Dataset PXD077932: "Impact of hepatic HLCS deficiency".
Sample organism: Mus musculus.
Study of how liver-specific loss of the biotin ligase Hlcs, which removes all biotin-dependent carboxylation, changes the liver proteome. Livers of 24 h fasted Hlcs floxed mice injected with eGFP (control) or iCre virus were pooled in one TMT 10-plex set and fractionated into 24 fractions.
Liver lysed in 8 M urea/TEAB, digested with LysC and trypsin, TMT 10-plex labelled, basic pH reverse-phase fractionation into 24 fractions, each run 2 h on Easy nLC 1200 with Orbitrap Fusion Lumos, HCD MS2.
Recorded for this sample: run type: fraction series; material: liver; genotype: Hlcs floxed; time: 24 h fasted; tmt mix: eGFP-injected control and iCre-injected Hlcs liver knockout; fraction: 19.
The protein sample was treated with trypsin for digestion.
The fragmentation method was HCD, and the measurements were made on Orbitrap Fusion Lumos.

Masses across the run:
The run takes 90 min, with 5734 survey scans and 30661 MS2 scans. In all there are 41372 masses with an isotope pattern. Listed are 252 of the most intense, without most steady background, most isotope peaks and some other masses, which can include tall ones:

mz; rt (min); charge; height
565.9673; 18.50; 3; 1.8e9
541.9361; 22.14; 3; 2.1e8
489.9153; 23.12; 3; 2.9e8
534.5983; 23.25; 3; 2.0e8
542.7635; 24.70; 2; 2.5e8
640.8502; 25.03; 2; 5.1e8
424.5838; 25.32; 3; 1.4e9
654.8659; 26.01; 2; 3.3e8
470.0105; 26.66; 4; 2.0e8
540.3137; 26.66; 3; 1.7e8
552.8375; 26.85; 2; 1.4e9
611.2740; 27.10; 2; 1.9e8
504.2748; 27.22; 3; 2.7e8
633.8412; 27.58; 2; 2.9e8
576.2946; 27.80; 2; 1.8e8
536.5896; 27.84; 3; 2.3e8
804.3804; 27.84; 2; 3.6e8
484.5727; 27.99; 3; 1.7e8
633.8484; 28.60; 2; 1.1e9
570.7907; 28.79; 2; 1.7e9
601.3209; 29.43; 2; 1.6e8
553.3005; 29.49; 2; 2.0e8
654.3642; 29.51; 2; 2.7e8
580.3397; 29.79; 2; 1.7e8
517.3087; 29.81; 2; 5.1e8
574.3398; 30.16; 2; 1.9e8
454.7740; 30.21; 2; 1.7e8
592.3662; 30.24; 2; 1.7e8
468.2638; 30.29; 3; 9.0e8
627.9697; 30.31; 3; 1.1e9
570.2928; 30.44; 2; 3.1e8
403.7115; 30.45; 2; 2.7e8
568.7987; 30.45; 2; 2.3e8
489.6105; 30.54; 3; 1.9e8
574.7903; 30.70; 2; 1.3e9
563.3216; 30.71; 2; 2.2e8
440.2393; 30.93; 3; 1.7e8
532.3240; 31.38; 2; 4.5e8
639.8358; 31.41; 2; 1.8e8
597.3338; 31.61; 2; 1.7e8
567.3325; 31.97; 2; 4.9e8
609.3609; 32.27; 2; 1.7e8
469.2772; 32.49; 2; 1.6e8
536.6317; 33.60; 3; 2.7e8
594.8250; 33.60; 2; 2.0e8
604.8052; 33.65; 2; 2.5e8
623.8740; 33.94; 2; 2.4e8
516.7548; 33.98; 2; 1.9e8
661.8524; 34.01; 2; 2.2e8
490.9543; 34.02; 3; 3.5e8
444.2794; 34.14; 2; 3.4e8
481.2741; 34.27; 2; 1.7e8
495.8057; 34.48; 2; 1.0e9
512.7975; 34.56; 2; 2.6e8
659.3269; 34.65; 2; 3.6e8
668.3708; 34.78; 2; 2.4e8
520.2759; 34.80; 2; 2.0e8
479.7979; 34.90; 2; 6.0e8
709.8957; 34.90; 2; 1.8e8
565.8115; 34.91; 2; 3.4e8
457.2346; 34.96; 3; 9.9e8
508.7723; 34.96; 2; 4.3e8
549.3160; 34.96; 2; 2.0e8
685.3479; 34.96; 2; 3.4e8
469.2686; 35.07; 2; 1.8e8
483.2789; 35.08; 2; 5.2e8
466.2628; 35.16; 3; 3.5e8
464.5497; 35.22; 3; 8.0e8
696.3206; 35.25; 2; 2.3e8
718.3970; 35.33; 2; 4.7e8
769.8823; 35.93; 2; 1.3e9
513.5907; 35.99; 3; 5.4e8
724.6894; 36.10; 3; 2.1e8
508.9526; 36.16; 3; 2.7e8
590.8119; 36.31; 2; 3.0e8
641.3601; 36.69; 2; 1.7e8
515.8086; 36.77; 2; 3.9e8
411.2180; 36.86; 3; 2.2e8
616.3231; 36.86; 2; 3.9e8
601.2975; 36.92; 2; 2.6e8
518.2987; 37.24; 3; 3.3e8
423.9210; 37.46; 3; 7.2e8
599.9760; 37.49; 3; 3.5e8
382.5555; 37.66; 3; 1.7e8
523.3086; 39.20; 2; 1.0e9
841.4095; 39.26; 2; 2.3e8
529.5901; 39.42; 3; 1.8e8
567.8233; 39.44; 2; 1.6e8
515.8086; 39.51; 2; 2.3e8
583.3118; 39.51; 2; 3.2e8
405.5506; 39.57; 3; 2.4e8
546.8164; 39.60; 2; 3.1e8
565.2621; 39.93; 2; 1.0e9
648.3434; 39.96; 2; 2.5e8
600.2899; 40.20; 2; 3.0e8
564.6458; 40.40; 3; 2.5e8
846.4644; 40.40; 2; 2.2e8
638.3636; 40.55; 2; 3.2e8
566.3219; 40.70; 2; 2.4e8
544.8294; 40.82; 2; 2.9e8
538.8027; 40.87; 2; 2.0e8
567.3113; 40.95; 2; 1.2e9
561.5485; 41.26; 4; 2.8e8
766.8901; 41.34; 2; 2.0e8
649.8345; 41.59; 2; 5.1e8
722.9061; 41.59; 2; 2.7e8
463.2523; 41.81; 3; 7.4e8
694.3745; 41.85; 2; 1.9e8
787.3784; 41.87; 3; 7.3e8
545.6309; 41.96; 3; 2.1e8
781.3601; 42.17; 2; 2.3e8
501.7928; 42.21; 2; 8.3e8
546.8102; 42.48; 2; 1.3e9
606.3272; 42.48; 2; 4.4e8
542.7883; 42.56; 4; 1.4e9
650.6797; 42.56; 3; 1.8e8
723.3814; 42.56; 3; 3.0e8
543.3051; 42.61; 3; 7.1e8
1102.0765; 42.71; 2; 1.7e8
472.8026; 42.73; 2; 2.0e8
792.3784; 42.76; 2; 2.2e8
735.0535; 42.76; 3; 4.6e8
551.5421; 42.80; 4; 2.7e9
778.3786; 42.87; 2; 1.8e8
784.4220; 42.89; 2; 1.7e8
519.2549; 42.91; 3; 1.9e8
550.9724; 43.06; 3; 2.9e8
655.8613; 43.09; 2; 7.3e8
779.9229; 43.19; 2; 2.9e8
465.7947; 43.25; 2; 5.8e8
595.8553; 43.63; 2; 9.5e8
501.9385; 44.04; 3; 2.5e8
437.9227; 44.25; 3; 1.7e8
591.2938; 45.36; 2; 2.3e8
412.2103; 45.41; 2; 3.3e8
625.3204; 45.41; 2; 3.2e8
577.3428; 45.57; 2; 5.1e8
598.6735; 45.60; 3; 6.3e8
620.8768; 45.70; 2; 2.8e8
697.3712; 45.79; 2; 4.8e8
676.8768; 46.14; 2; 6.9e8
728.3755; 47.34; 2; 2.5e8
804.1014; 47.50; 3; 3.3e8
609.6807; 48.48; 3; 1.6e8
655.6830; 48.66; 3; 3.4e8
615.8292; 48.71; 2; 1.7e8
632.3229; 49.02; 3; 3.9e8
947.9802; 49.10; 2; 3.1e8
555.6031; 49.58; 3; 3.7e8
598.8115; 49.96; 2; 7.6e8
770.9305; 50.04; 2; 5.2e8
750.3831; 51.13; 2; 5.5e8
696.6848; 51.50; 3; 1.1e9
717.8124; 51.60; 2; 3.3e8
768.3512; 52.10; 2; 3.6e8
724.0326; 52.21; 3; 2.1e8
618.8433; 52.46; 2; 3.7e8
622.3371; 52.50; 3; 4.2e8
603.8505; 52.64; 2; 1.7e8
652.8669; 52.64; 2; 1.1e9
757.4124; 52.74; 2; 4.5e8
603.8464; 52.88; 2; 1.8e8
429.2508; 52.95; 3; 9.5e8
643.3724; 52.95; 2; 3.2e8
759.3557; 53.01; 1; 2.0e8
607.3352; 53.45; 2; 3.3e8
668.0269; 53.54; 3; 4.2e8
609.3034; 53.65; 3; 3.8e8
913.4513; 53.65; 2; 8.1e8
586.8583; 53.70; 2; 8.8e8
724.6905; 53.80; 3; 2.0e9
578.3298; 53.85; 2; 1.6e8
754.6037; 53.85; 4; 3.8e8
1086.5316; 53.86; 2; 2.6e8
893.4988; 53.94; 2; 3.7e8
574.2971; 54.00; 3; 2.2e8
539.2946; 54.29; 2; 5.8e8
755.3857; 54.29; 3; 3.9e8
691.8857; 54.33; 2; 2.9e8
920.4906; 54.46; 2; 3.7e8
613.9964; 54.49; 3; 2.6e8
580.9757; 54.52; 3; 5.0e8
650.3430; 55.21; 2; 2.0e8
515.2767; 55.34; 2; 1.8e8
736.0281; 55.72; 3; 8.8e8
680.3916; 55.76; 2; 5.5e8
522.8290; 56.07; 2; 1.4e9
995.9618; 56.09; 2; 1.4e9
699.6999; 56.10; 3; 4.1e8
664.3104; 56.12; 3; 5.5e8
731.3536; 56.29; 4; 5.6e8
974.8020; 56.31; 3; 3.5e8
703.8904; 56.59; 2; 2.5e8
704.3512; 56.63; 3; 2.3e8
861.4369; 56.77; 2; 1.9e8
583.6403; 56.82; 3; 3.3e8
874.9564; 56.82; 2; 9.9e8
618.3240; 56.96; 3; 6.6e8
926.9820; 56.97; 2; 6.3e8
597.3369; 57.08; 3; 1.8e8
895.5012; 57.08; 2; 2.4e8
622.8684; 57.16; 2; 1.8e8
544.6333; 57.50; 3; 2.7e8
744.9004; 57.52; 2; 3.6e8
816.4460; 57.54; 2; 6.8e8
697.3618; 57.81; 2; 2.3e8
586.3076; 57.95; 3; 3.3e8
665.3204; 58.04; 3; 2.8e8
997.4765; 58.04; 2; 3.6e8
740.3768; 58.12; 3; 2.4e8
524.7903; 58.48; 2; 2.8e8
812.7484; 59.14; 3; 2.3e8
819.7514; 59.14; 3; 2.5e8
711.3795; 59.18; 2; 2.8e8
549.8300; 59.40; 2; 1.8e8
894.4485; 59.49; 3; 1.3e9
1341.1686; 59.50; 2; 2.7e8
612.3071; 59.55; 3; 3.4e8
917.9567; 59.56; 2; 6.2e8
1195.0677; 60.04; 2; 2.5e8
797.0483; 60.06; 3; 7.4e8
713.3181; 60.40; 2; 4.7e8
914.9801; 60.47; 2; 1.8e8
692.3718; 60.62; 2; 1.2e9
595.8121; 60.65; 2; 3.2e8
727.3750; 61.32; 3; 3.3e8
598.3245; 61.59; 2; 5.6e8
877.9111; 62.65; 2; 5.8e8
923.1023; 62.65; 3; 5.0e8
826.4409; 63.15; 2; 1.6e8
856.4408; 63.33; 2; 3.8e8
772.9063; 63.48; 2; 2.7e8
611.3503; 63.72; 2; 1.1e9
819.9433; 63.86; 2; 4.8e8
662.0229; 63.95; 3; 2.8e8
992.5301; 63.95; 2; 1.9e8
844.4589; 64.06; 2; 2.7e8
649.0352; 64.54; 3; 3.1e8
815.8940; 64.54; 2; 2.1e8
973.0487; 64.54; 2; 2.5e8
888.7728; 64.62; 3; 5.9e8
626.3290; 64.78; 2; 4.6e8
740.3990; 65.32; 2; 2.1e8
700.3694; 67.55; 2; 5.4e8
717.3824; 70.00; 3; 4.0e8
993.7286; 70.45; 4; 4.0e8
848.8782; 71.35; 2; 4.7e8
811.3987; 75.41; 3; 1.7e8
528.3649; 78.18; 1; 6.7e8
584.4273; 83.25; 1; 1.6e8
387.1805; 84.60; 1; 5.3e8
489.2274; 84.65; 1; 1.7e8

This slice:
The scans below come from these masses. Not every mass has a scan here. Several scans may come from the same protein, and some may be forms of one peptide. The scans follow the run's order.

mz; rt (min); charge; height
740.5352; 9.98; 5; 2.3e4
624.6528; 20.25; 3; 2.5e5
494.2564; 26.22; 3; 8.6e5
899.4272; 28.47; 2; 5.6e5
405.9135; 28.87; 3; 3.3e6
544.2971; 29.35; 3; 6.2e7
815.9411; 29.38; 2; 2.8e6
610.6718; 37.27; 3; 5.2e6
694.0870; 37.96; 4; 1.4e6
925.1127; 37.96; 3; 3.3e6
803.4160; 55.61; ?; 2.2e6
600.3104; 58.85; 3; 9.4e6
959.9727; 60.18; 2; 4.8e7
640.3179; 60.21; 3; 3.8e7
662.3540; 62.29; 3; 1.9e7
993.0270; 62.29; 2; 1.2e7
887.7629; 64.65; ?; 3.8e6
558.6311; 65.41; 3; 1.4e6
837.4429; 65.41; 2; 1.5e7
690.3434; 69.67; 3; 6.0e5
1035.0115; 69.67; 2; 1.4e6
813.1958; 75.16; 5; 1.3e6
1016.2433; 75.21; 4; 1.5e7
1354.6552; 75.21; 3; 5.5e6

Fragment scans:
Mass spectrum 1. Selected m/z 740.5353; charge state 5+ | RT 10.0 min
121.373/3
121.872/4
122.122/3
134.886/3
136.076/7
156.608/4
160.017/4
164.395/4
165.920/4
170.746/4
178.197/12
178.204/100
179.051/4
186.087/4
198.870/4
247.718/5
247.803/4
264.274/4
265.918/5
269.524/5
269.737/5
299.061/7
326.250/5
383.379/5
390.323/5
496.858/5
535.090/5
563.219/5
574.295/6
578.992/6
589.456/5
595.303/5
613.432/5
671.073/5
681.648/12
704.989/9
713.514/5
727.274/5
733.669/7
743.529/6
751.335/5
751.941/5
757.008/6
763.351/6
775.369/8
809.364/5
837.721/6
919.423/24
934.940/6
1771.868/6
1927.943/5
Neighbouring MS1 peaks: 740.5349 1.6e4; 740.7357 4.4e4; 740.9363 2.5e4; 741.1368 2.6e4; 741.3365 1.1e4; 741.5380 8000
Top hit: no reliable match

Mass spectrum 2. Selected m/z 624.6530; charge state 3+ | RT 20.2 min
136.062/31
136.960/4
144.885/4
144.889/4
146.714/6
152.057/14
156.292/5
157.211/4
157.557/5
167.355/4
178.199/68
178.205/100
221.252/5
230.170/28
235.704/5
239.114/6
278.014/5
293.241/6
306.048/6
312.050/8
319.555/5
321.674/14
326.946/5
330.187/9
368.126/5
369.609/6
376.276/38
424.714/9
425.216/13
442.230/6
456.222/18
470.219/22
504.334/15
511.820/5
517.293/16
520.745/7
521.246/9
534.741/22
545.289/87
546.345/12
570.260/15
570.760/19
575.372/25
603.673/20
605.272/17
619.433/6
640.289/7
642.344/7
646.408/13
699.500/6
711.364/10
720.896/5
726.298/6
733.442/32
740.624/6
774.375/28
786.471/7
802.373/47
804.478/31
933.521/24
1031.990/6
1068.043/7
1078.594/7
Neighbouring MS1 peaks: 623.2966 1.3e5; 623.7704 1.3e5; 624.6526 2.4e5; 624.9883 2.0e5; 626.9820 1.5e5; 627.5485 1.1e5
Top hit: [+229.1629]-GSGNPC[+57.0215]HEASAAQK[+229.1629]
How sure: 99%
Labelled peaks: 230.170 is whole tag, 376.276 is y1, 470.219 is b7++, 504.334 is y2, 517.293 is a4, 534.741 is b8++, 545.289 is b4, 570.260 is b9++, 570.760 is b9++ 13C, 575.372 is y3, 640.289 is b11-H2O++, 642.344 is b5, 646.408 is y4, 733.442 is y5, 774.375 is a6, 786.471 is y6-H2O, 802.373 is b6, 804.478 is y6, 933.521 is y7

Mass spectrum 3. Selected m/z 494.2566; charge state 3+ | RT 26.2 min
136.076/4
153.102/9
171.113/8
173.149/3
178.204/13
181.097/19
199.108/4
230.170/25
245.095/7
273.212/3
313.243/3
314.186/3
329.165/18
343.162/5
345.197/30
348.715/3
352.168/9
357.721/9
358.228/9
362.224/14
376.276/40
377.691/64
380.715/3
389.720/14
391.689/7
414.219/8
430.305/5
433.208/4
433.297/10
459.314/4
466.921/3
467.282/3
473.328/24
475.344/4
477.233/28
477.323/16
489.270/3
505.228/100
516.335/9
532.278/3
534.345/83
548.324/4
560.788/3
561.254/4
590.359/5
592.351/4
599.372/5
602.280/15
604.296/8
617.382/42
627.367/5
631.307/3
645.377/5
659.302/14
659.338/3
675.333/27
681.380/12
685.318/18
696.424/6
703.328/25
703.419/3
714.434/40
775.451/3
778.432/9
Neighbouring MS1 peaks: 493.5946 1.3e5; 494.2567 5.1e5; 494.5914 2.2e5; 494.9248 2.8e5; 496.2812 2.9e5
Top hit: [+229.1629]-DC[+57.0215]PTPM[+15.9949]GTK[+229.1629]
How sure: 99%
Labelled peaks: 171.113 is internal-PT-CO, 181.097 is internal-PT-H2O, 199.108 is internal-PT, 230.170 is whole tag, 245.095 is internal-PM[+15.9949], 345.197 is b1, 357.721 is y5-CH4SO++, 376.276 is y1, 380.715 is y5-H2O++, 389.720 is y5++, 459.314 is y2-H2O, 477.233 is a2, 477.323 is y2, 505.228 is b2, 516.335 is y3-H2O, 534.345 is y3, 602.280 is b3, 617.382 is y4-CH4SO, 675.333 is a4, 681.380 is y4, 685.318 is b4-H2O, 703.328 is b4, 714.434 is y5-CH4SO, 778.432 is y5

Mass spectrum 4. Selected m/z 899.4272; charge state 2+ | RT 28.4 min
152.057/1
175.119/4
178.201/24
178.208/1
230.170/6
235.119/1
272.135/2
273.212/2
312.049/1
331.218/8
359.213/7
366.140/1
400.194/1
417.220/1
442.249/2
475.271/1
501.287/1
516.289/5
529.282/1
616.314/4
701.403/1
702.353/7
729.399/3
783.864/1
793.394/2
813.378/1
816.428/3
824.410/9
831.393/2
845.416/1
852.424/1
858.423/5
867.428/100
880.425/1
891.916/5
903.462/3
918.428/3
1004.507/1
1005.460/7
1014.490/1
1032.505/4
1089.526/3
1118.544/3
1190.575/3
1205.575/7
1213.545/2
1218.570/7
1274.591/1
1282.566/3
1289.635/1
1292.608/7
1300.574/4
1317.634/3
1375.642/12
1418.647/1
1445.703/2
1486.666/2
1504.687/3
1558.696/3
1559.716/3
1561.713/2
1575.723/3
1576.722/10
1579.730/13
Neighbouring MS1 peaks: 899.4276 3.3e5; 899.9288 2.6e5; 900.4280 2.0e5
Top hit: [+229.1629]-EM[+15.9949]SSLSSEGEVQNR
How sure: 99%
Labelled peaks: 175.119 is y1, 230.170 is whole tag, 272.135 is y2-NH3, 331.218 is a1, 359.213 is b1, 400.194 is y3-NH3, 417.220 is y3, 442.249 is b2-CH4SO, 516.289 is y4, 529.282 is b3-CH4SO, 616.314 is b4-CH4SO, 702.353 is y6, 729.399 is b5-CH4SO, 793.394 is b5, 813.378 is y7-H2O, 816.428 is b6-CH4SO, 831.393 is y7, 867.428 is prec-CH4SO++, 880.425 is b6, 903.462 is b7-CH4SO, 918.428 is y8, 1005.460 is y9, 1032.505 is b8-CH4SO, 1089.526 is b9-CH4SO, 1118.544 is y10, 1205.575 is y11, 1218.570 is b10-CH4SO, 1274.591 is y12-H2O, 1282.566 is b10, 1292.608 is y12, 1317.634 is b11-CH4SO, 1375.642 is y13-CH4SO, 1445.703 is b12-CH4SO

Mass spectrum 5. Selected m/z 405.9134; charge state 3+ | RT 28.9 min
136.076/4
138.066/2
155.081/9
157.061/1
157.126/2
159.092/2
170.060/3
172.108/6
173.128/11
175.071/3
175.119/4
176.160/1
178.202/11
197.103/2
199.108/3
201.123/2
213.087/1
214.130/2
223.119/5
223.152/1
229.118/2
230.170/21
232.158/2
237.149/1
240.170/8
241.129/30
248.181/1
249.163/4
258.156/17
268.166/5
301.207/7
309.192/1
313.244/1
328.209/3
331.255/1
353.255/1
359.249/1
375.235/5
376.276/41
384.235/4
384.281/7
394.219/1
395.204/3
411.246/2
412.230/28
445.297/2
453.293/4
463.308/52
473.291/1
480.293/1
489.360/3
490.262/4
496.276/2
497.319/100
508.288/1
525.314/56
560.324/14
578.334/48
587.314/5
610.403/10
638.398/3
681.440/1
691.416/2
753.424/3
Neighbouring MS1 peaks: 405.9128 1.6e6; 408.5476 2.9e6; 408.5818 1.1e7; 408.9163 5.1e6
Top hit: TRPGLIDSK[+229.1629]
How sure: 99%
Labelled peaks: 155.081 is internal-PG, 201.123 is internal-ID-CO, 223.152 is y2-H2O++, 229.118 is internal-ID, 230.170 is whole tag, 232.158 is y2++, 241.129 is b2-NH3, 258.156 is b2, 268.166 is internal-PGL, 359.249 is y1-NH3, 376.276 is y1, 384.235 is a4, 394.219 is b4-H2O, 395.204 is b4-NH3, 412.230 is b4, 445.297 is y2-H2O, 463.308 is y2, 496.276 is internal-PGLID, 497.319 is a5, 508.288 is b5-NH3, 525.314 is b5, 560.324 is y3-H2O, 578.334 is y3, 610.403 is a6, 638.398 is b6, 691.416 is y4, 753.424 is b7

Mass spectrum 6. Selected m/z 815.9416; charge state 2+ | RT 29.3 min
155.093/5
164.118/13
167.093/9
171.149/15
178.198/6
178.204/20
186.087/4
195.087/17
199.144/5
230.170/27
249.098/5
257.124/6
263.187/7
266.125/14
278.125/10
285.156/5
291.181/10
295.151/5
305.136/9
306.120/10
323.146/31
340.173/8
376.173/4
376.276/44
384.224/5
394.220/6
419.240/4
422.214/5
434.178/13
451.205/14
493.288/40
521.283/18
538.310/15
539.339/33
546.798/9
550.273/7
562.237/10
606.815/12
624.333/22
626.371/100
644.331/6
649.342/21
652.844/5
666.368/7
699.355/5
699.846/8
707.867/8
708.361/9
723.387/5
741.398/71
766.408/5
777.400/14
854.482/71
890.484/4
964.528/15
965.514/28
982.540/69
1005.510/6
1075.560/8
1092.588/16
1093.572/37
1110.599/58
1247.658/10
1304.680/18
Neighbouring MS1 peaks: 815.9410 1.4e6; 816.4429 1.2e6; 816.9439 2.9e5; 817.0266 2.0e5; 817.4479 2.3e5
Top hit: VVQGHQQLDSYK[+229.1629]
How sure: 99%
Labelled peaks: 167.093 is internal-GH-CO, 171.149 is a2, 186.087 is internal-QG, 195.087 is internal-GH, 199.144 is b2, 230.170 is whole tag, 257.124 is internal-QQ, 266.125 is internal-HQ, 285.156 is internal-VQG, 323.146 is internal-QGH, 376.276 is y1, 384.224 is b4, 422.214 is internal-VQGH, 451.205 is internal-QGHQ, 493.288 is a5, 521.283 is b5, 539.339 is y2, 546.798 is y7-H2O++, 624.333 is y8++, 626.371 is y3, 644.331 is y9-NH3++, 649.342 is b6, 652.844 is y9++, 707.867 is y10-H2O++, 708.361 is y10-NH3++, 723.387 is y4-H2O, 741.398 is y4, 766.408 is y11++, 777.400 is b7, 854.482 is y5, 890.484 is b8, 964.528 is y6-H2O, 965.514 is y6-NH3, 982.540 is y6, 1005.510 is b9, 1092.588 is y7-H2O, 1093.572 is y7-NH3, 1110.599 is y7, 1247.658 is y8, 1304.680 is y9

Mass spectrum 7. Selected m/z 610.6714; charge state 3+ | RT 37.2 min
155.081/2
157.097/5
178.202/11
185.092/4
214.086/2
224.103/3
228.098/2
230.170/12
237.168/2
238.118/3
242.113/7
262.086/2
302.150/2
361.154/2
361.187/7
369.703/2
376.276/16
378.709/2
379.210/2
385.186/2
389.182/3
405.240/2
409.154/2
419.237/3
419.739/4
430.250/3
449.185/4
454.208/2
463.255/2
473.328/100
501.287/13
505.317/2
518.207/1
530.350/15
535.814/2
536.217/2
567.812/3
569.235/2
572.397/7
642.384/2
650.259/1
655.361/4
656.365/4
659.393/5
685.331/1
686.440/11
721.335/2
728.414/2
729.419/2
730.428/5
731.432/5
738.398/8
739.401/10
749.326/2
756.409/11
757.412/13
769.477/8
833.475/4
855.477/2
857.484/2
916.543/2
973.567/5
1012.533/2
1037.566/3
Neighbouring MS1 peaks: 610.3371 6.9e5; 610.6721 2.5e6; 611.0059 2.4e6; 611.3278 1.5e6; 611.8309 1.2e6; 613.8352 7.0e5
Top hit: [+229.1629]-AEAPGTVSSAAEGPK[+229.1629]
How sure: 99%
Labelled peaks: 155.081 is internal-PG, 230.170 is whole tag, 237.168 is y2++, 376.276 is y1, 430.250 is b2, 473.328 is y2, 501.287 is b3, 530.350 is y3, 655.361 is b5, 656.365 is y12-H2O++, 659.393 is y4, 728.414 is a6, 730.428 is y5, 738.398 is b6-H2O, 756.409 is b6, 855.477 is b7

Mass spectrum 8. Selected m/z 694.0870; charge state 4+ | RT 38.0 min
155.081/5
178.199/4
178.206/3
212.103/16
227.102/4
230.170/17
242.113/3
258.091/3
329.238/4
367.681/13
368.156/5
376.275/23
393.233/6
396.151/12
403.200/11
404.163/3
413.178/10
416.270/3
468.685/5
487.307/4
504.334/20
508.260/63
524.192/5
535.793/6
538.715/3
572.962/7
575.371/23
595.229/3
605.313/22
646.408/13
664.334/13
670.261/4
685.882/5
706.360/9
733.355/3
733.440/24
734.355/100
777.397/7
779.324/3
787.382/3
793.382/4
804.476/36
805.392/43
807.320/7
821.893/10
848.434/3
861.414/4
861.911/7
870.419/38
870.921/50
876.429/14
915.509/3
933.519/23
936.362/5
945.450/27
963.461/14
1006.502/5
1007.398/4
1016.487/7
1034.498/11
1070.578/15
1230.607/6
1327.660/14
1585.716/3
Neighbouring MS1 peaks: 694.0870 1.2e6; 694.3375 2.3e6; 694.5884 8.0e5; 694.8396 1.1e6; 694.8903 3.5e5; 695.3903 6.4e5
Against scan 2, the neutral mass is about 901.38 Da heavier. Recurring here: that scan's y1, y2, y3, y4, y5, y6 and y7.
Top hit: [+229.1629]-YDPEAASAPGSGNPC[+57.0215]HEASAAQK[+229.1629]
How sure: 99%
Labelled peaks: 155.081 is internal-PG, 212.103 is internal-NP, 227.102 is internal-PE, 230.170 is whole tag, 242.113 is internal-PGS, 258.091 is internal-PC[+57.0215], 376.275 is y1, 393.233 is b1, 413.178 is internal-PGSGN, 487.307 is y2-NH3, 504.334 is y2, 508.260 is b2, 524.192 is internal-PC[+57.0215]HE, 535.793 is y8++, 575.371 is y3, 595.229 is internal-PC[+57.0215]HEA, 605.313 is b3, 646.408 is y4, 664.334 is y10++, 706.360 is a4, 733.440 is y5, 734.355 is b4, 777.397 is a5, 787.382 is b5-H2O, 793.382 is y13++, 804.476 is y6, 805.392 is b5, 821.893 is y14++, 848.434 is a6, 861.414 is y15-H2O++, 861.911 is y15-NH3++, 870.419 is y15++, 870.921 is y15++ 13C, 876.429 is b6, 915.509 is y7-H2O, 933.519 is y7, 945.450 is b7-H2O, 963.461 is b7, 1006.502 is a8, 1016.487 is b8-H2O, 1034.498 is b8, 1070.578 is y8, 1230.607 is y9, 1327.660 is y10

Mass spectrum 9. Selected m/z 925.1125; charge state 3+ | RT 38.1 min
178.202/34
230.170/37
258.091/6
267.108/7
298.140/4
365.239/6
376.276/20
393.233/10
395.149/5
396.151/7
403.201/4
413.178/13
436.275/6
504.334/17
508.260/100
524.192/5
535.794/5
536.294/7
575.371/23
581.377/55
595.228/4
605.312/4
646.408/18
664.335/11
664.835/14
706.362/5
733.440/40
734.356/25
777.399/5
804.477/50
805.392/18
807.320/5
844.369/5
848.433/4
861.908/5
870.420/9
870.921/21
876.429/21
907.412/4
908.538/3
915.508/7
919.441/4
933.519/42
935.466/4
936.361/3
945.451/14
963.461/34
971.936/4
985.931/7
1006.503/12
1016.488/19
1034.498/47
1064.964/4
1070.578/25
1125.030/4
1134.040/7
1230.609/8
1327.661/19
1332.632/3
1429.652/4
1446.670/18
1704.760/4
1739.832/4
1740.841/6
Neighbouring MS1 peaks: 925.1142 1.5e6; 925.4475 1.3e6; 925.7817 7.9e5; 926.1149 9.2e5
Same neutral mass as scan 8, at another charge and at about the same time. The peaks in common include scan 8's y6, y7, y8, y8++, y9, y10, y10++ and y15++.
Top hit: [+229.1629]-YDPEAASAPGSGNPC[+57.0215]HEASAAQK[+229.1629]
How sure: 99%
Labelled peaks: 230.170 is whole tag, 258.091 is internal-PC[+57.0215], 267.108 is internal-HE, 298.140 is internal-PEA, 365.239 is a1, 376.276 is y1, 393.233 is b1, 395.149 is internal-PC[+57.0215]H, 413.178 is internal-PGSGN, 504.334 is y2, 508.260 is b2, 524.192 is internal-PC[+57.0215]HE, 535.794 is y8++, 536.294 is y8++ 13C, 575.371 is y3, 595.228 is internal-PC[+57.0215]HEA, 605.312 is b3, 646.408 is y4, 664.335 is y10++, 664.835 is y10++ 13C, 706.362 is a4, 733.440 is y5, 734.356 is b4, 777.399 is a5, 804.477 is y6, 805.392 is b5, 848.433 is a6, 861.908 is y15-NH3++, 870.420 is y15++, 876.429 is b6, 915.508 is y7-H2O, 919.441 is prec-NH3+++, 933.519 is y7, 935.466 is a7, 945.451 is b7-H2O, 963.461 is b7, 1006.503 is a8, 1016.488 is b8-H2O, 1034.498 is b8, 1070.578 is y8, 1125.030 is y21-NH3++, 1230.609 is y9, 1327.661 is y10, 1332.632 is b12, 1429.652 is b13-NH3, 1446.670 is b13, 1739.832 is y15, 1740.841 is y15 13C

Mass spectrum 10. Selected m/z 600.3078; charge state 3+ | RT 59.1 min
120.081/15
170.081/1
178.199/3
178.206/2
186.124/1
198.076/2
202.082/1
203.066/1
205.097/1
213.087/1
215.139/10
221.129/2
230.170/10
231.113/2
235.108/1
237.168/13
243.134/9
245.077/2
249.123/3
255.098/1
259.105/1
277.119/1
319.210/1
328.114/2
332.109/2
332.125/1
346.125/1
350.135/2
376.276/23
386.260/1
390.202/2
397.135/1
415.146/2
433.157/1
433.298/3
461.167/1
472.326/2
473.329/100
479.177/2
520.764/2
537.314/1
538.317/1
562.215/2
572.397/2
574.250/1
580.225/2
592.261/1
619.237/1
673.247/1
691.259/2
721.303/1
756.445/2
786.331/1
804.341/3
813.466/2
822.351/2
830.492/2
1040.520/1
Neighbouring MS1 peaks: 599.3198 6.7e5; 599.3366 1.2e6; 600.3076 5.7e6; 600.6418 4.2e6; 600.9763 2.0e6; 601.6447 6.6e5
Top hit: LEFSDETFGSNVPK[+229.1629]
How sure: 99%
Labelled peaks: 120.081 is imm F, 202.082 is internal-SN, 203.066 is internal-SD, 205.097 is internal-FG, 215.139 is a2, 221.129 is internal-TF-CO, 230.170 is whole tag, 231.113 is internal-TF-H2O, 235.108 is internal-FS, 237.168 is y2++, 243.134 is b2, 245.077 is internal-DE, 249.123 is internal-TF, 259.105 is internal-GSN, 277.119 is internal-EF, 328.114 is internal-DET-H2O, 332.109 is internal-SDE, 332.125 is internal-FSD-H2O, 346.125 is internal-DET, 350.135 is internal-FSD, 376.276 is y1, 390.202 is b3, 433.157 is internal-SDET, 473.329 is y2, 479.177 is internal-EFSD, 572.397 is y3, 574.250 is b5-H2O, 592.261 is b5, 721.303 is b6, 756.445 is y5-NH3, 804.341 is b7-H2O, 813.466 is y6-NH3, 822.351 is b7, 830.492 is y6

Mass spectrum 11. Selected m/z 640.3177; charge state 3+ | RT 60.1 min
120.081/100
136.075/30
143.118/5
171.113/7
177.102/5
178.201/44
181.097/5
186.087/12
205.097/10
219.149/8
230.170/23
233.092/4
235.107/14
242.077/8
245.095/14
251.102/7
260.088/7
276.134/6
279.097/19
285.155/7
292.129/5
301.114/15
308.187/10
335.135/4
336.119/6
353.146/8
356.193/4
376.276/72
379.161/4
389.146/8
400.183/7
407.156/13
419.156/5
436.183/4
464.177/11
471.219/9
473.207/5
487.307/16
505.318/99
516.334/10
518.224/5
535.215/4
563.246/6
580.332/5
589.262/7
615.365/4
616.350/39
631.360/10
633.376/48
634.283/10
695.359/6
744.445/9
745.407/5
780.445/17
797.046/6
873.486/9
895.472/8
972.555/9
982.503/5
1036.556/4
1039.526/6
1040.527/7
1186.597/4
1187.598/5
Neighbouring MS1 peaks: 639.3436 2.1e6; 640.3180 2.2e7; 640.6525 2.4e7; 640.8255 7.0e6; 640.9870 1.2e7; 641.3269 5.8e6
Top hit: YDGQVAVFGSDFQEK[+229.1629]
How sure: 99%
Labelled peaks: 120.081 is imm F, 136.075 is imm Y, 143.118 is internal-VA-CO, 171.113 is internal-VA, 177.102 is internal-FG-CO, 186.087 is internal-GQ, 205.097 is internal-FG, 230.170 is whole tag, 242.077 is internal-GSD-H2O, 251.102 is a2, 260.088 is internal-GSD, 276.134 is internal-FQ, 279.097 is b2, 285.155 is internal-GQV, 292.129 is internal-FGS, 301.114 is internal-DGQ, 308.187 is y3-H2O++, 336.119 is b3, 356.193 is internal-GQVA, 376.276 is y1, 400.183 is internal-DGQV, 407.156 is internal-FGSD, 436.183 is a4, 464.177 is b4, 487.307 is y2-H2O, 505.318 is y2, 563.246 is b5, 615.365 is y3-H2O, 616.350 is y3-NH3, 633.376 is y3, 634.283 is b6, 780.445 is y4, 895.472 is y5, 982.503 is y6, 1039.526 is y7, 1040.527 is y7 13C, 1186.597 is y8, 1187.598 is y8 13C

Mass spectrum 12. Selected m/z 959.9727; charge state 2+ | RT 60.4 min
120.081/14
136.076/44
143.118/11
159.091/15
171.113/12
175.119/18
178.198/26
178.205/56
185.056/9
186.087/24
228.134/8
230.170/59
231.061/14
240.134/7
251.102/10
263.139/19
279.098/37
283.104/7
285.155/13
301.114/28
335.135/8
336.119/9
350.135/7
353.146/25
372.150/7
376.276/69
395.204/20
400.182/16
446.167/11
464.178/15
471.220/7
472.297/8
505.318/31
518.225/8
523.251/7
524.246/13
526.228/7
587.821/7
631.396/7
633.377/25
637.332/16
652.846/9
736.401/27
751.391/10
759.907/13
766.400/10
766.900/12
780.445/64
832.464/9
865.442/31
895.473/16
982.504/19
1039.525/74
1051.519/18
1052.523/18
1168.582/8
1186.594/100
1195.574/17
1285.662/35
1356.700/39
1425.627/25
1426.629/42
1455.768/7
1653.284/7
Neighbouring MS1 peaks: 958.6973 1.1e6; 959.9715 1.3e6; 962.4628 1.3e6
The same neutral mass as scan 11, at another charge and at about the same time. Recurring here: that scan's y1, y2, y3, y4, y5, y6, y7 and y8.
Top hit: YDGQVAVFGSDFQEK[+229.1629]
How sure: 99%
Labelled peaks: 120.081 is imm F, 136.076 is imm Y, 143.118 is internal-VA-CO, 171.113 is internal-VA, 186.087 is internal-GQ, 228.134 is internal-QV, 230.170 is whole tag, 251.102 is a2, 279.098 is b2, 285.155 is internal-GQV, 301.114 is internal-DGQ, 336.119 is b3, 350.135 is internal-SDF, 376.276 is y1, 400.182 is internal-DGQV, 446.167 is b4-H2O, 464.178 is b4, 505.318 is y2, 633.377 is y3, 780.445 is y4, 895.473 is y5, 982.504 is y6, 1039.525 is y7, 1168.582 is y8-H2O, 1186.594 is y8, 1285.662 is y9, 1356.700 is y10, 1455.768 is y11

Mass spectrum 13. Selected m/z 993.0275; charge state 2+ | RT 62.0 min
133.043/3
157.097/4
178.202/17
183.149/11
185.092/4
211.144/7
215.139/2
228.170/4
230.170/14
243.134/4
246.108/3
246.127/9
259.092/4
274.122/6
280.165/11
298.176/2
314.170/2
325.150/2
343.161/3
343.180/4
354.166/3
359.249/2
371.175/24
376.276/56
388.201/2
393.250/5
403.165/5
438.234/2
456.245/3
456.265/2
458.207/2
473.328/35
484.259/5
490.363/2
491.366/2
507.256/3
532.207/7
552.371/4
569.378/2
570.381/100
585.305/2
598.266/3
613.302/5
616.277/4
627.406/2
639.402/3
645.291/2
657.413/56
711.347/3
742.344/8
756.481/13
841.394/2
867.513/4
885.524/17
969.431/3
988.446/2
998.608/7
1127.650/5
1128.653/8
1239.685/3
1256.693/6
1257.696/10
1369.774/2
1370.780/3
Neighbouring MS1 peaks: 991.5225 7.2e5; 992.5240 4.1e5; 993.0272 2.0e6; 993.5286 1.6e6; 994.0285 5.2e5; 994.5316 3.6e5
Top hit: TGSPLC[+57.0215]IEEIEVSPPK[+229.1629]
How sure: 99%
Labelled peaks: 133.043 is imm C(cam), 157.097 is internal-SP-CO, 183.149 is internal-PL-CO, 185.092 is internal-SP, 211.144 is internal-PL, 215.139 is internal-IE-CO, 230.170 is whole tag, 243.134 is internal-IE, 246.108 is b3, 246.127 is internal-LC[+57.0215]-CO, 259.092 is internal-EE, 274.122 is internal-LC[+57.0215], 280.165 is internal-SPL-H2O, 298.176 is internal-SPL, 325.150 is b4-H2O, 343.161 is b4, 359.249 is y1-NH3, 371.175 is internal-PLC[+57.0215], 376.276 is y1, 403.165 is internal-C[+57.0215]IE, 438.234 is b5-H2O, 456.245 is b5, 458.207 is internal-SPLC[+57.0215], 473.328 is y2, 484.259 is internal-PLC[+57.0215]I, 532.207 is internal-C[+57.0215]IEE, 552.371 is y3-H2O, 570.381 is y3, 598.266 is b6-H2O, 613.302 is internal-PLC[+57.0215]IE, 616.277 is b6, 639.402 is y4-H2O, 657.413 is y4, 711.347 is b7-H2O, 742.344 is internal-PLC[+57.0215]IEE, 756.481 is y5, 867.513 is y6-H2O, 885.524 is y6, 969.431 is b9-H2O, 998.608 is y7, 1127.650 is y8, 1256.693 is y9, 1369.774 is y10, 1370.780 is y10 13C

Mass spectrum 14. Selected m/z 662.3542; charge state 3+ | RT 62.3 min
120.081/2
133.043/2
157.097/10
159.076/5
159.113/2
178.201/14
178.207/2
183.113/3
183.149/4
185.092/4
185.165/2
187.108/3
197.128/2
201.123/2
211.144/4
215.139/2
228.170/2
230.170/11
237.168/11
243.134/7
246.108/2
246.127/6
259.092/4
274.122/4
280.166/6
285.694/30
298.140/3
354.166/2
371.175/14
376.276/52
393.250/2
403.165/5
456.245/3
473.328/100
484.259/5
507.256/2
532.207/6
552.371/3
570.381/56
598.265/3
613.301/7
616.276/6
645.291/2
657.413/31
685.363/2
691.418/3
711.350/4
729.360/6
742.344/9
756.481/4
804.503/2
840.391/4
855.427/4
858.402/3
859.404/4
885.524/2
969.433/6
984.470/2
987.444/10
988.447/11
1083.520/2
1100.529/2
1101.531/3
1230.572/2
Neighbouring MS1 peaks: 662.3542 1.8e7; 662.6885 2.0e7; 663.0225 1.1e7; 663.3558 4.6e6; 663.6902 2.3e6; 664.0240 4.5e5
Same neutral mass as scan 13, in a different charge state and at about the same time. The peaks in common include that scan's b5, b6, y1, y2, y3, y4, y5 and y6.
Top hit: TGSPLC[+57.0215]IEEIEVSPPK[+229.1629]
How sure: 99%
Labelled peaks: 133.043 is imm C(cam), 157.097 is internal-SP-CO, 159.076 is b2, 159.113 is internal-VS-CO, 183.149 is internal-PL-CO, 185.092 is internal-SP, 187.108 is internal-VS, 211.144 is internal-PL, 215.139 is internal-IE-CO, 230.170 is whole tag, 237.168 is y2++, 243.134 is internal-IE, 246.108 is b3, 246.127 is internal-LC[+57.0215]-CO, 259.092 is internal-EE, 274.122 is internal-LC[+57.0215], 285.694 is y3++, 371.175 is internal-PLC[+57.0215], 376.276 is y1, 403.165 is internal-C[+57.0215]IE, 456.245 is b5, 473.328 is y2, 484.259 is internal-PLC[+57.0215]I, 532.207 is internal-C[+57.0215]IEE, 552.371 is y3-H2O, 570.381 is y3, 598.265 is b6-H2O, 613.301 is internal-PLC[+57.0215]IE, 616.276 is b6, 657.413 is y4, 711.350 is b7-H2O, 729.360 is b7, 742.344 is internal-PLC[+57.0215]IEE, 756.481 is y5, 840.391 is b8-H2O, 858.402 is b8, 859.404 is b8 13C, 885.524 is y6, 969.433 is b9-H2O, 987.444 is b9, 988.447 is b9 13C, 1100.529 is b10

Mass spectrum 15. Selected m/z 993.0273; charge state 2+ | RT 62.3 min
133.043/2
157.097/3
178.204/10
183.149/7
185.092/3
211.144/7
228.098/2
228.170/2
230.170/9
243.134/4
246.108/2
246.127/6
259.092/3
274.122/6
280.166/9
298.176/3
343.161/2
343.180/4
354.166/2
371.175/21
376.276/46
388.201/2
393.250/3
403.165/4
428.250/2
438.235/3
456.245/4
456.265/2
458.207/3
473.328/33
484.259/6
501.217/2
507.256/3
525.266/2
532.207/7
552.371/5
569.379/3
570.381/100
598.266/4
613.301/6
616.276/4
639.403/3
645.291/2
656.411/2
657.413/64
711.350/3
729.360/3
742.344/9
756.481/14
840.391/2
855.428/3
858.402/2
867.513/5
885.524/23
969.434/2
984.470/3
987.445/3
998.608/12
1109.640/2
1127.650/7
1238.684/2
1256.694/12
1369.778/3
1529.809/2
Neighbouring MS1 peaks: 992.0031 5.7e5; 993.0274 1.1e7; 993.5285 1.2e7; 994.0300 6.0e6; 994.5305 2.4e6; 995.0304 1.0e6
The same precursor as scan 13 and at about the same time. Recurring here: scan 13's y3, y4, y5, y6, y7, y8, y9 and y10.
Top hit: TGSPLC[+57.0215]IEEIEVSPPK[+229.1629]
How sure: 99%
Labelled peaks: 133.043 is imm C(cam), 157.097 is internal-SP-CO, 183.149 is internal-PL-CO, 185.092 is internal-SP, 211.144 is internal-PL, 228.098 is b3-H2O, 230.170 is whole tag, 243.134 is internal-IE, 246.108 is b3, 246.127 is internal-LC[+57.0215]-CO, 259.092 is internal-EE, 274.122 is internal-LC[+57.0215], 280.166 is internal-SPL-H2O, 298.176 is internal-SPL, 343.161 is b4, 371.175 is internal-PLC[+57.0215], 376.276 is y1, 403.165 is internal-C[+57.0215]IE, 428.250 is a5, 438.235 is b5-H2O, 456.245 is b5, 458.207 is internal-SPLC[+57.0215], 473.328 is y2, 484.259 is internal-PLC[+57.0215]I, 501.217 is internal-EEIE, 532.207 is internal-C[+57.0215]IEE, 552.371 is y3-H2O, 570.381 is y3, 598.266 is b6-H2O, 613.301 is internal-PLC[+57.0215]IE, 616.276 is b6, 639.403 is y4-H2O, 657.413 is y4, 711.350 is b7-H2O, 729.360 is b7, 742.344 is internal-PLC[+57.0215]IEE, 756.481 is y5, 840.391 is b8-H2O, 858.402 is b8, 867.513 is y6-H2O, 885.524 is y6, 969.434 is b9-H2O, 987.445 is b9, 998.608 is y7, 1109.640 is y8-H2O, 1127.650 is y8, 1238.684 is y9-H2O, 1256.694 is y9, 1369.778 is y10, 1529.809 is y11

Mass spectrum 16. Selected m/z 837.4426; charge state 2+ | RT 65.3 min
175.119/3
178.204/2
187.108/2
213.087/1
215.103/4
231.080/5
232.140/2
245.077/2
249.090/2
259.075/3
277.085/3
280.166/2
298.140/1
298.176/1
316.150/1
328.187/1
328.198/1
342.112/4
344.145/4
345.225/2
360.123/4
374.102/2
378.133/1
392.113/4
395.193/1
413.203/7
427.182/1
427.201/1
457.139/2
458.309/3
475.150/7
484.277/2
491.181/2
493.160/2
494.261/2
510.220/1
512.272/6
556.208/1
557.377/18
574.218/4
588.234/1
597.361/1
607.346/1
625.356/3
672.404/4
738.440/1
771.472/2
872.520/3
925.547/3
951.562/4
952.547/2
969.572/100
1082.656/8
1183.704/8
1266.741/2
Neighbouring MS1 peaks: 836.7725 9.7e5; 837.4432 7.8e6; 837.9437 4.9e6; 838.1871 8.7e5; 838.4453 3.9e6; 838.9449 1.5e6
Top hit: VDEM[+15.9949]TIPTVDVILGR
How sure: 99%
Labelled peaks: 175.119 is y1, 187.108 is a2, 215.103 is b2, 231.080 is internal-M[+15.9949]T-H2O, 232.140 is y2, 245.077 is internal-DE, 249.090 is internal-M[+15.9949]T, 259.075 is internal-EM[+15.9949]-H2O, 277.085 is internal-EM[+15.9949], 280.166 is internal-PTV-H2O, 298.176 is internal-PTV, 316.150 is a3, 328.187 is internal-DVI, 328.198 is y3-NH3, 344.145 is b3, 345.225 is y3, 360.123 is internal-EM[+15.9949]T-H2O, 374.102 is internal-DEM[+15.9949]-H2O, 378.133 is internal-EM[+15.9949]T, 392.113 is internal-DEM[+15.9949], 413.203 is internal-PTVD, 427.182 is b4-CH4SO, 458.309 is y4, 491.181 is b4, 493.160 is internal-DEM[+15.9949]T, 512.272 is internal-PTVDV, 557.377 is y5, 574.218 is b5-H2O, 625.356 is internal-PTVDVI, 672.404 is y6, 771.472 is y7, 872.520 is y8, 951.562 is y9-H2O, 952.547 is y9-NH3, 969.572 is y9, 1082.656 is y10, 1183.704 is y11, 1266.741 is y12-CH4SO

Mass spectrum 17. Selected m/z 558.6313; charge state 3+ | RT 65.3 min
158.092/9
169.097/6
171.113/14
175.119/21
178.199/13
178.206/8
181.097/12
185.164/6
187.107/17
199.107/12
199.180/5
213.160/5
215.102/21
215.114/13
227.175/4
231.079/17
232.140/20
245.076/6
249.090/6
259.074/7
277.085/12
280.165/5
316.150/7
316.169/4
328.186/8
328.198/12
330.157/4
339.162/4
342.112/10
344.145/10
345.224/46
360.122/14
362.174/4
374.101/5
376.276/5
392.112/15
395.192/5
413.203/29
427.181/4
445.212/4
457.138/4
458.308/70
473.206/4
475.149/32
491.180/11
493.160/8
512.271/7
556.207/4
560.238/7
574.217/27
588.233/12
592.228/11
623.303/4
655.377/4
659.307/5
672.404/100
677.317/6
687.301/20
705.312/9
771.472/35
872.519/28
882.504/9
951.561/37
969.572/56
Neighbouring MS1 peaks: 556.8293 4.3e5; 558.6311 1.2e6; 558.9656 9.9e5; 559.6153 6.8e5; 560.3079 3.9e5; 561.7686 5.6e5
The same neutral mass as scan 16, at another charge and at about the same time. Recurring here: that scan's y1, y2, y3, y4, y6, y7, y8 and y9.
Top hit: VDEM[+15.9949]TIPTVDVILGR
How sure: 99%
Labelled peaks: 158.092 is y1-NH3, 171.113 is internal-LG, 175.119 is y1, 181.097 is internal-PT-H2O, 185.164 is internal-VI-CO, 187.107 is a2, 199.107 is internal-PT, 199.180 is internal-IL-CO, 213.160 is internal-VI, 215.102 is b2, 215.114 is y2-NH3, 227.175 is internal-IL, 231.079 is internal-M[+15.9949]T-H2O, 232.140 is y2, 245.076 is internal-DE, 249.090 is internal-M[+15.9949]T, 259.074 is internal-EM[+15.9949]-H2O, 277.085 is internal-EM[+15.9949], 316.150 is a3, 328.186 is internal-DVI, 328.198 is y3-NH3, 344.145 is b3, 345.224 is y3, 362.174 is internal-M[+15.9949]TI, 374.101 is internal-DEM[+15.9949]-H2O, 392.112 is internal-DEM[+15.9949], 413.203 is internal-PTVD, 427.181 is b4-CH4SO, 458.308 is y4, 491.180 is b4, 493.160 is internal-DEM[+15.9949]T, 512.271 is internal-PTVDV, 574.217 is b5-H2O, 592.228 is b5, 655.377 is y6-NH3, 672.404 is y6, 677.317 is a6, 687.301 is b6-H2O, 705.312 is b6, 771.472 is y7, 872.519 is y8, 951.561 is y9-H2O, 969.572 is y9

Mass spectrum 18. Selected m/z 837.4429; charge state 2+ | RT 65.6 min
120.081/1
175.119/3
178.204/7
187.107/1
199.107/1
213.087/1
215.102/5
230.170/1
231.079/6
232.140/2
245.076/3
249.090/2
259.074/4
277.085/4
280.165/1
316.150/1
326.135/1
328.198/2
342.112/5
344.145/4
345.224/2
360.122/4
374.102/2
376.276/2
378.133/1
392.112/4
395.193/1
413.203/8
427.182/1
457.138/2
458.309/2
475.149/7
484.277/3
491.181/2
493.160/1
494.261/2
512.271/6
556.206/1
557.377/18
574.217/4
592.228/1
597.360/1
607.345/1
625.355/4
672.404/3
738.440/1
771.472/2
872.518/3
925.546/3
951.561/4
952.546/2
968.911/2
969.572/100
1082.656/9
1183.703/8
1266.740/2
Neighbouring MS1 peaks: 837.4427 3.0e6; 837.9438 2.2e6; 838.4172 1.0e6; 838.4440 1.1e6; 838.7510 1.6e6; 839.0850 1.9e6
The same precursor as scan 16 and at about the same time. Recurring here: that scan's y4, y5, y6, y7, y8, y9, y10 and y11.
Top hit: VDEM[+15.9949]TIPTVDVILGR
How sure: 99%
Labelled peaks: 175.119 is y1, 187.107 is a2, 199.107 is internal-PT, 215.102 is b2, 231.079 is internal-M[+15.9949]T-H2O, 232.140 is y2, 245.076 is internal-DE, 249.090 is internal-M[+15.9949]T, 259.074 is internal-EM[+15.9949]-H2O, 277.085 is internal-EM[+15.9949], 316.150 is a3, 326.135 is b3-H2O, 328.198 is y3-NH3, 344.145 is b3, 345.224 is y3, 360.122 is internal-EM[+15.9949]T-H2O, 374.102 is internal-DEM[+15.9949]-H2O, 378.133 is internal-EM[+15.9949]T, 392.112 is internal-DEM[+15.9949], 413.203 is internal-PTVD, 427.182 is b4-CH4SO, 458.309 is y4, 491.181 is b4, 493.160 is internal-DEM[+15.9949]T, 512.271 is internal-PTVDV, 557.377 is y5, 574.217 is b5-H2O, 592.228 is b5, 625.355 is internal-PTVDVI, 672.404 is y6, 771.472 is y7, 872.518 is y8, 951.561 is y9-H2O, 952.546 is y9-NH3, 969.572 is y9, 1082.656 is y10, 1183.703 is y11, 1266.740 is y12-CH4SO

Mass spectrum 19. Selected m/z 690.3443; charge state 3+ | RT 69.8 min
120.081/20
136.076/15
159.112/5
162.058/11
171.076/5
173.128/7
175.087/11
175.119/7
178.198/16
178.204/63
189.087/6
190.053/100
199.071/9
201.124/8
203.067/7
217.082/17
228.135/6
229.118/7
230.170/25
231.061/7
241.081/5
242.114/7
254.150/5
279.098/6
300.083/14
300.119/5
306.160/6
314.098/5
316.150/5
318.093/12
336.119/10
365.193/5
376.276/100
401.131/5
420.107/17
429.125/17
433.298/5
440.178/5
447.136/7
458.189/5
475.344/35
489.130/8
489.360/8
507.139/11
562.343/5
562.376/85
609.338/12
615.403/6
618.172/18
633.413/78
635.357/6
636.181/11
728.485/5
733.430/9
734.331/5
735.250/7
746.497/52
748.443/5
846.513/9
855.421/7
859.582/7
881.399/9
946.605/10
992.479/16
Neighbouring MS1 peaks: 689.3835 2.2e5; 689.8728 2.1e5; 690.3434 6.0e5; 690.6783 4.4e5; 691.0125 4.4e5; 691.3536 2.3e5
Top hit: [+42.0106]-M[+15.9949]DDSEVESTASILASVK[+229.1629]
How sure: 99%
Labelled peaks: 162.058 is a1, 171.076 is internal-ST-H2O, 173.128 is internal-SI-CO, 189.087 is internal-ST, 190.053 is b1, 199.071 is internal-SE-H2O, 201.124 is internal-SI, 203.067 is internal-DS, 217.082 is internal-SE, 229.118 is internal-EV, 230.170 is whole tag, 231.061 is internal-DD, 241.081 is b2-CH4SO, 300.083 is internal-DDS-H2O, 316.150 is internal-SEV, 318.093 is internal-DDS, 376.276 is y1, 420.107 is b3, 447.136 is internal-DDSE, 475.344 is y2, 489.130 is b4-H2O, 507.139 is b4, 562.376 is y3, 615.403 is y4-H2O, 618.172 is b5-H2O, 633.413 is y4, 636.181 is b5, 728.485 is y5-H2O, 735.250 is b6, 746.497 is y5, 859.582 is y6, 946.605 is y7

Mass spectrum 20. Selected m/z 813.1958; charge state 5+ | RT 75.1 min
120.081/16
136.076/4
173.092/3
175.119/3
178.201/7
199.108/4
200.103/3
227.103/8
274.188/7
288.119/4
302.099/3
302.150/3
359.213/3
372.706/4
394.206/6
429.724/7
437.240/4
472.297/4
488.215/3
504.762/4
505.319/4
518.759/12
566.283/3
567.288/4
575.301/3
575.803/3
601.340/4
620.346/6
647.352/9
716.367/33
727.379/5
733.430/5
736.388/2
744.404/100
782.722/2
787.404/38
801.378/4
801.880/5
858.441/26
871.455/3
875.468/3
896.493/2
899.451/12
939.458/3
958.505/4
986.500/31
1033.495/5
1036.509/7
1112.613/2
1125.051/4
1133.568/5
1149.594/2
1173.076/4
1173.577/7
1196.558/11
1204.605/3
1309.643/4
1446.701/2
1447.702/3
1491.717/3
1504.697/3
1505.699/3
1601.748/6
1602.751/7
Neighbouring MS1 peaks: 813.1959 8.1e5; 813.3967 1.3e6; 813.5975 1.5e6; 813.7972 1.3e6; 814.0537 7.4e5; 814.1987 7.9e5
Top hit: [+229.1629]-EIEDAAQFATADPEPPLEELGYHIYSSDPPFEVR
How sure: 99%
Labelled peaks: 120.081 is imm F, 136.076 is imm Y, 173.092 is internal-AT, 175.119 is y1, 199.108 is internal-PE-CO, 200.103 is internal-AQ, 227.103 is internal-PE, 274.188 is y2, 288.119 is internal-TAD, 359.213 is b1, 372.706 is y6++, 437.240 is internal-EPPL, 472.297 is b2, 566.283 is internal-PPLEE, 601.340 is b3, 647.352 is y5, 716.367 is b4, 727.379 is y6-NH3, 744.404 is y6, 787.404 is b5, 858.441 is b6, 958.505 is a7, 986.500 is b7, 1033.495 is y9, 1133.568 is b8, 1173.076 is y20++, 1173.577 is y20++ 13C, 1196.558 is y10, 1204.605 is b9, 1309.643 is y11, 1446.701 is y12, 1447.702 is y12 13C, 1491.717 is b12, 1602.751 is y28++

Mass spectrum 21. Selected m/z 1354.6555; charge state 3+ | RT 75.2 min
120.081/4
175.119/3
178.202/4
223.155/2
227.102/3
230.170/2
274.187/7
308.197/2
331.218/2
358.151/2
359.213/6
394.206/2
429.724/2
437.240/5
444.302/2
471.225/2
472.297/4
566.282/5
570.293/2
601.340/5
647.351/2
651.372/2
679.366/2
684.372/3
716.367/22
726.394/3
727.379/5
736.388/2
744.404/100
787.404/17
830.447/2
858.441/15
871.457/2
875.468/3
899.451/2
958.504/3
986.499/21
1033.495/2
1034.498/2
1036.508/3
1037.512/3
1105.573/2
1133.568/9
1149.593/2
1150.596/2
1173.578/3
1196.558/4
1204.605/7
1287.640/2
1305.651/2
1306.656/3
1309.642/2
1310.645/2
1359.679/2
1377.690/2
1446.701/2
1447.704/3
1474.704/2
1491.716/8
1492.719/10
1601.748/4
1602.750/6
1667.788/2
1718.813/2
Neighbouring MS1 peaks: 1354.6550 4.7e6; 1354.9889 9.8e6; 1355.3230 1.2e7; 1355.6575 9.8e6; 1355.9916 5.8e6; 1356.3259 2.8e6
The same neutral mass as scan 20, in a different charge state and at about the same time. The peaks in common include that scan's y2, y5, y6, y9, y10, y11, y12 and y28++.
Top hit: [+229.1629]-EIEDAAQFATADPEPPLEELGYHIYSSDPPFEVR
How sure: 99%
Labelled peaks: 120.081 is imm F, 175.119 is y1, 227.102 is internal-PE, 230.170 is whole tag, 274.187 is y2, 308.197 is internal-PPL, 331.218 is a1, 358.151 is internal-GYH, 359.213 is b1, 437.240 is internal-EPPL, 444.302 is a2, 471.225 is internal-PPFE, 472.297 is b2, 566.282 is internal-PPLEE, 570.293 is internal-PPFEV, 601.340 is b3, 647.351 is y5, 679.366 is internal-PPLEEL, 716.367 is b4, 726.394 is y6-H2O, 727.379 is y6-NH3, 744.404 is y6, 787.404 is b5, 830.447 is a6, 858.441 is b6, 958.504 is a7, 986.499 is b7, 1033.495 is y9, 1034.498 is y9 13C, 1105.573 is a8, 1133.568 is b8, 1196.558 is y10, 1204.605 is b9, 1287.640 is b10-H2O, 1305.651 is b10, 1306.656 is b10 13C, 1309.642 is y11, 1310.645 is y11 13C, 1446.701 is y12, 1447.704 is y12 13C, 1491.716 is b12, 1492.719 is b12 13C, 1602.750 is y28++

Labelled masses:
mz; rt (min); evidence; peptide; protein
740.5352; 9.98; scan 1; unassigned; -
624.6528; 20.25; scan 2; [+229.1629]-GSGNPC[+57.0215]HEASAAQK[+229.1629]; DCD of Homo sapiens, a contaminant
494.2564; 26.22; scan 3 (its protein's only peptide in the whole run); [+229.1629]-DC[+57.0215]PTPM[+15.9949]GTK[+229.1629]; Ptgs1 (rests on one peptide)
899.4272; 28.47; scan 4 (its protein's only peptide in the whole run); [+229.1629]-EM[+15.9949]SSLSSEGEVQNR; Abcc3 (rests on one peptide)
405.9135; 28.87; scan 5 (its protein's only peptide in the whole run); TRPGLIDSK[+229.1629]; Lonp2 (rests on one peptide)
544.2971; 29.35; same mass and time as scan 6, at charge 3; VVQGHQQLDSYK[+229.1629]; Uba1
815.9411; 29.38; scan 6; VVQGHQQLDSYK[+229.1629]; Uba1
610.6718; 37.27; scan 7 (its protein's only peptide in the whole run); [+229.1629]-AEAPGTVSSAAEGPK[+229.1629]; Nudcd3 (rests on one peptide)
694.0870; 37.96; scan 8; [+229.1629]-YDPEAASAPGSGNPC[+57.0215]HEASAAQK[+229.1629]; DCD of Homo sapiens, a contaminant
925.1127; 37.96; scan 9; [+229.1629]-YDPEAASAPGSGNPC[+57.0215]HEASAAQK[+229.1629]; DCD of Homo sapiens, a contaminant
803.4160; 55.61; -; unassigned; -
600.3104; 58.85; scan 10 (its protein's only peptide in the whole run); LEFSDETFGSNVPK[+229.1629]; Gfm1 (rests on one peptide)
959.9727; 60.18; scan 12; YDGQVAVFGSDFQEK[+229.1629]; Uba1
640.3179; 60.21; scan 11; YDGQVAVFGSDFQEK[+229.1629]; Uba1
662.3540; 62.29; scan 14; TGSPLC[+57.0215]IEEIEVSPPK[+229.1629]; Adh4
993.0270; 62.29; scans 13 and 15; TGSPLC[+57.0215]IEEIEVSPPK[+229.1629]; Adh4
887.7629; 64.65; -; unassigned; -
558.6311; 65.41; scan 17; VDEM[+15.9949]TIPTVDVILGR; Adh4
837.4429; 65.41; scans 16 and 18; VDEM[+15.9949]TIPTVDVILGR; Adh4
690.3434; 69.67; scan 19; [+42.0106]-M[+15.9949]DDSEVESTASILASVK[+229.1629]; Ctnnd1
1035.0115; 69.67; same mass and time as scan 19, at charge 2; [+42.0106]-M[+15.9949]DDSEVESTASILASVK[+229.1629]; Ctnnd1
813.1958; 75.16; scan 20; [+229.1629]-EIEDAAQFATADPEPPLEELGYHIYSSDPPFEVR; Pdha1
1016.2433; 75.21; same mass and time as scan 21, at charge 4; [+229.1629]-EIEDAAQFATADPEPPLEELGYHIYSSDPPFEVR; Pdha1
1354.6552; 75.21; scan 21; [+229.1629]-EIEDAAQFATADPEPPLEELGYHIYSSDPPFEVR; Pdha1

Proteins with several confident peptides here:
- Scans 2, 8 and 9: 2 peptides of Dermcidin (DCD, P81605, Homo sapiens), a common contaminant. These scans cover residues 20-42 of its 110 residues.
- Scans 6, 11 and 12: 2 peptides of Ubiquitin-like modifier-activating enzyme 1 (Uba1, Q02053). These scans cover residues 451-465 and 912-923 of its 1058 residues.
- Scans 13, 14, 15, 16, 17 and 18: 2 peptides of Alcohol dehydrogenase 4 (Class II), pi polypeptide (Adh4, Q496S1). These scans cover residues 18-33 and 301-315 of its 377 residues.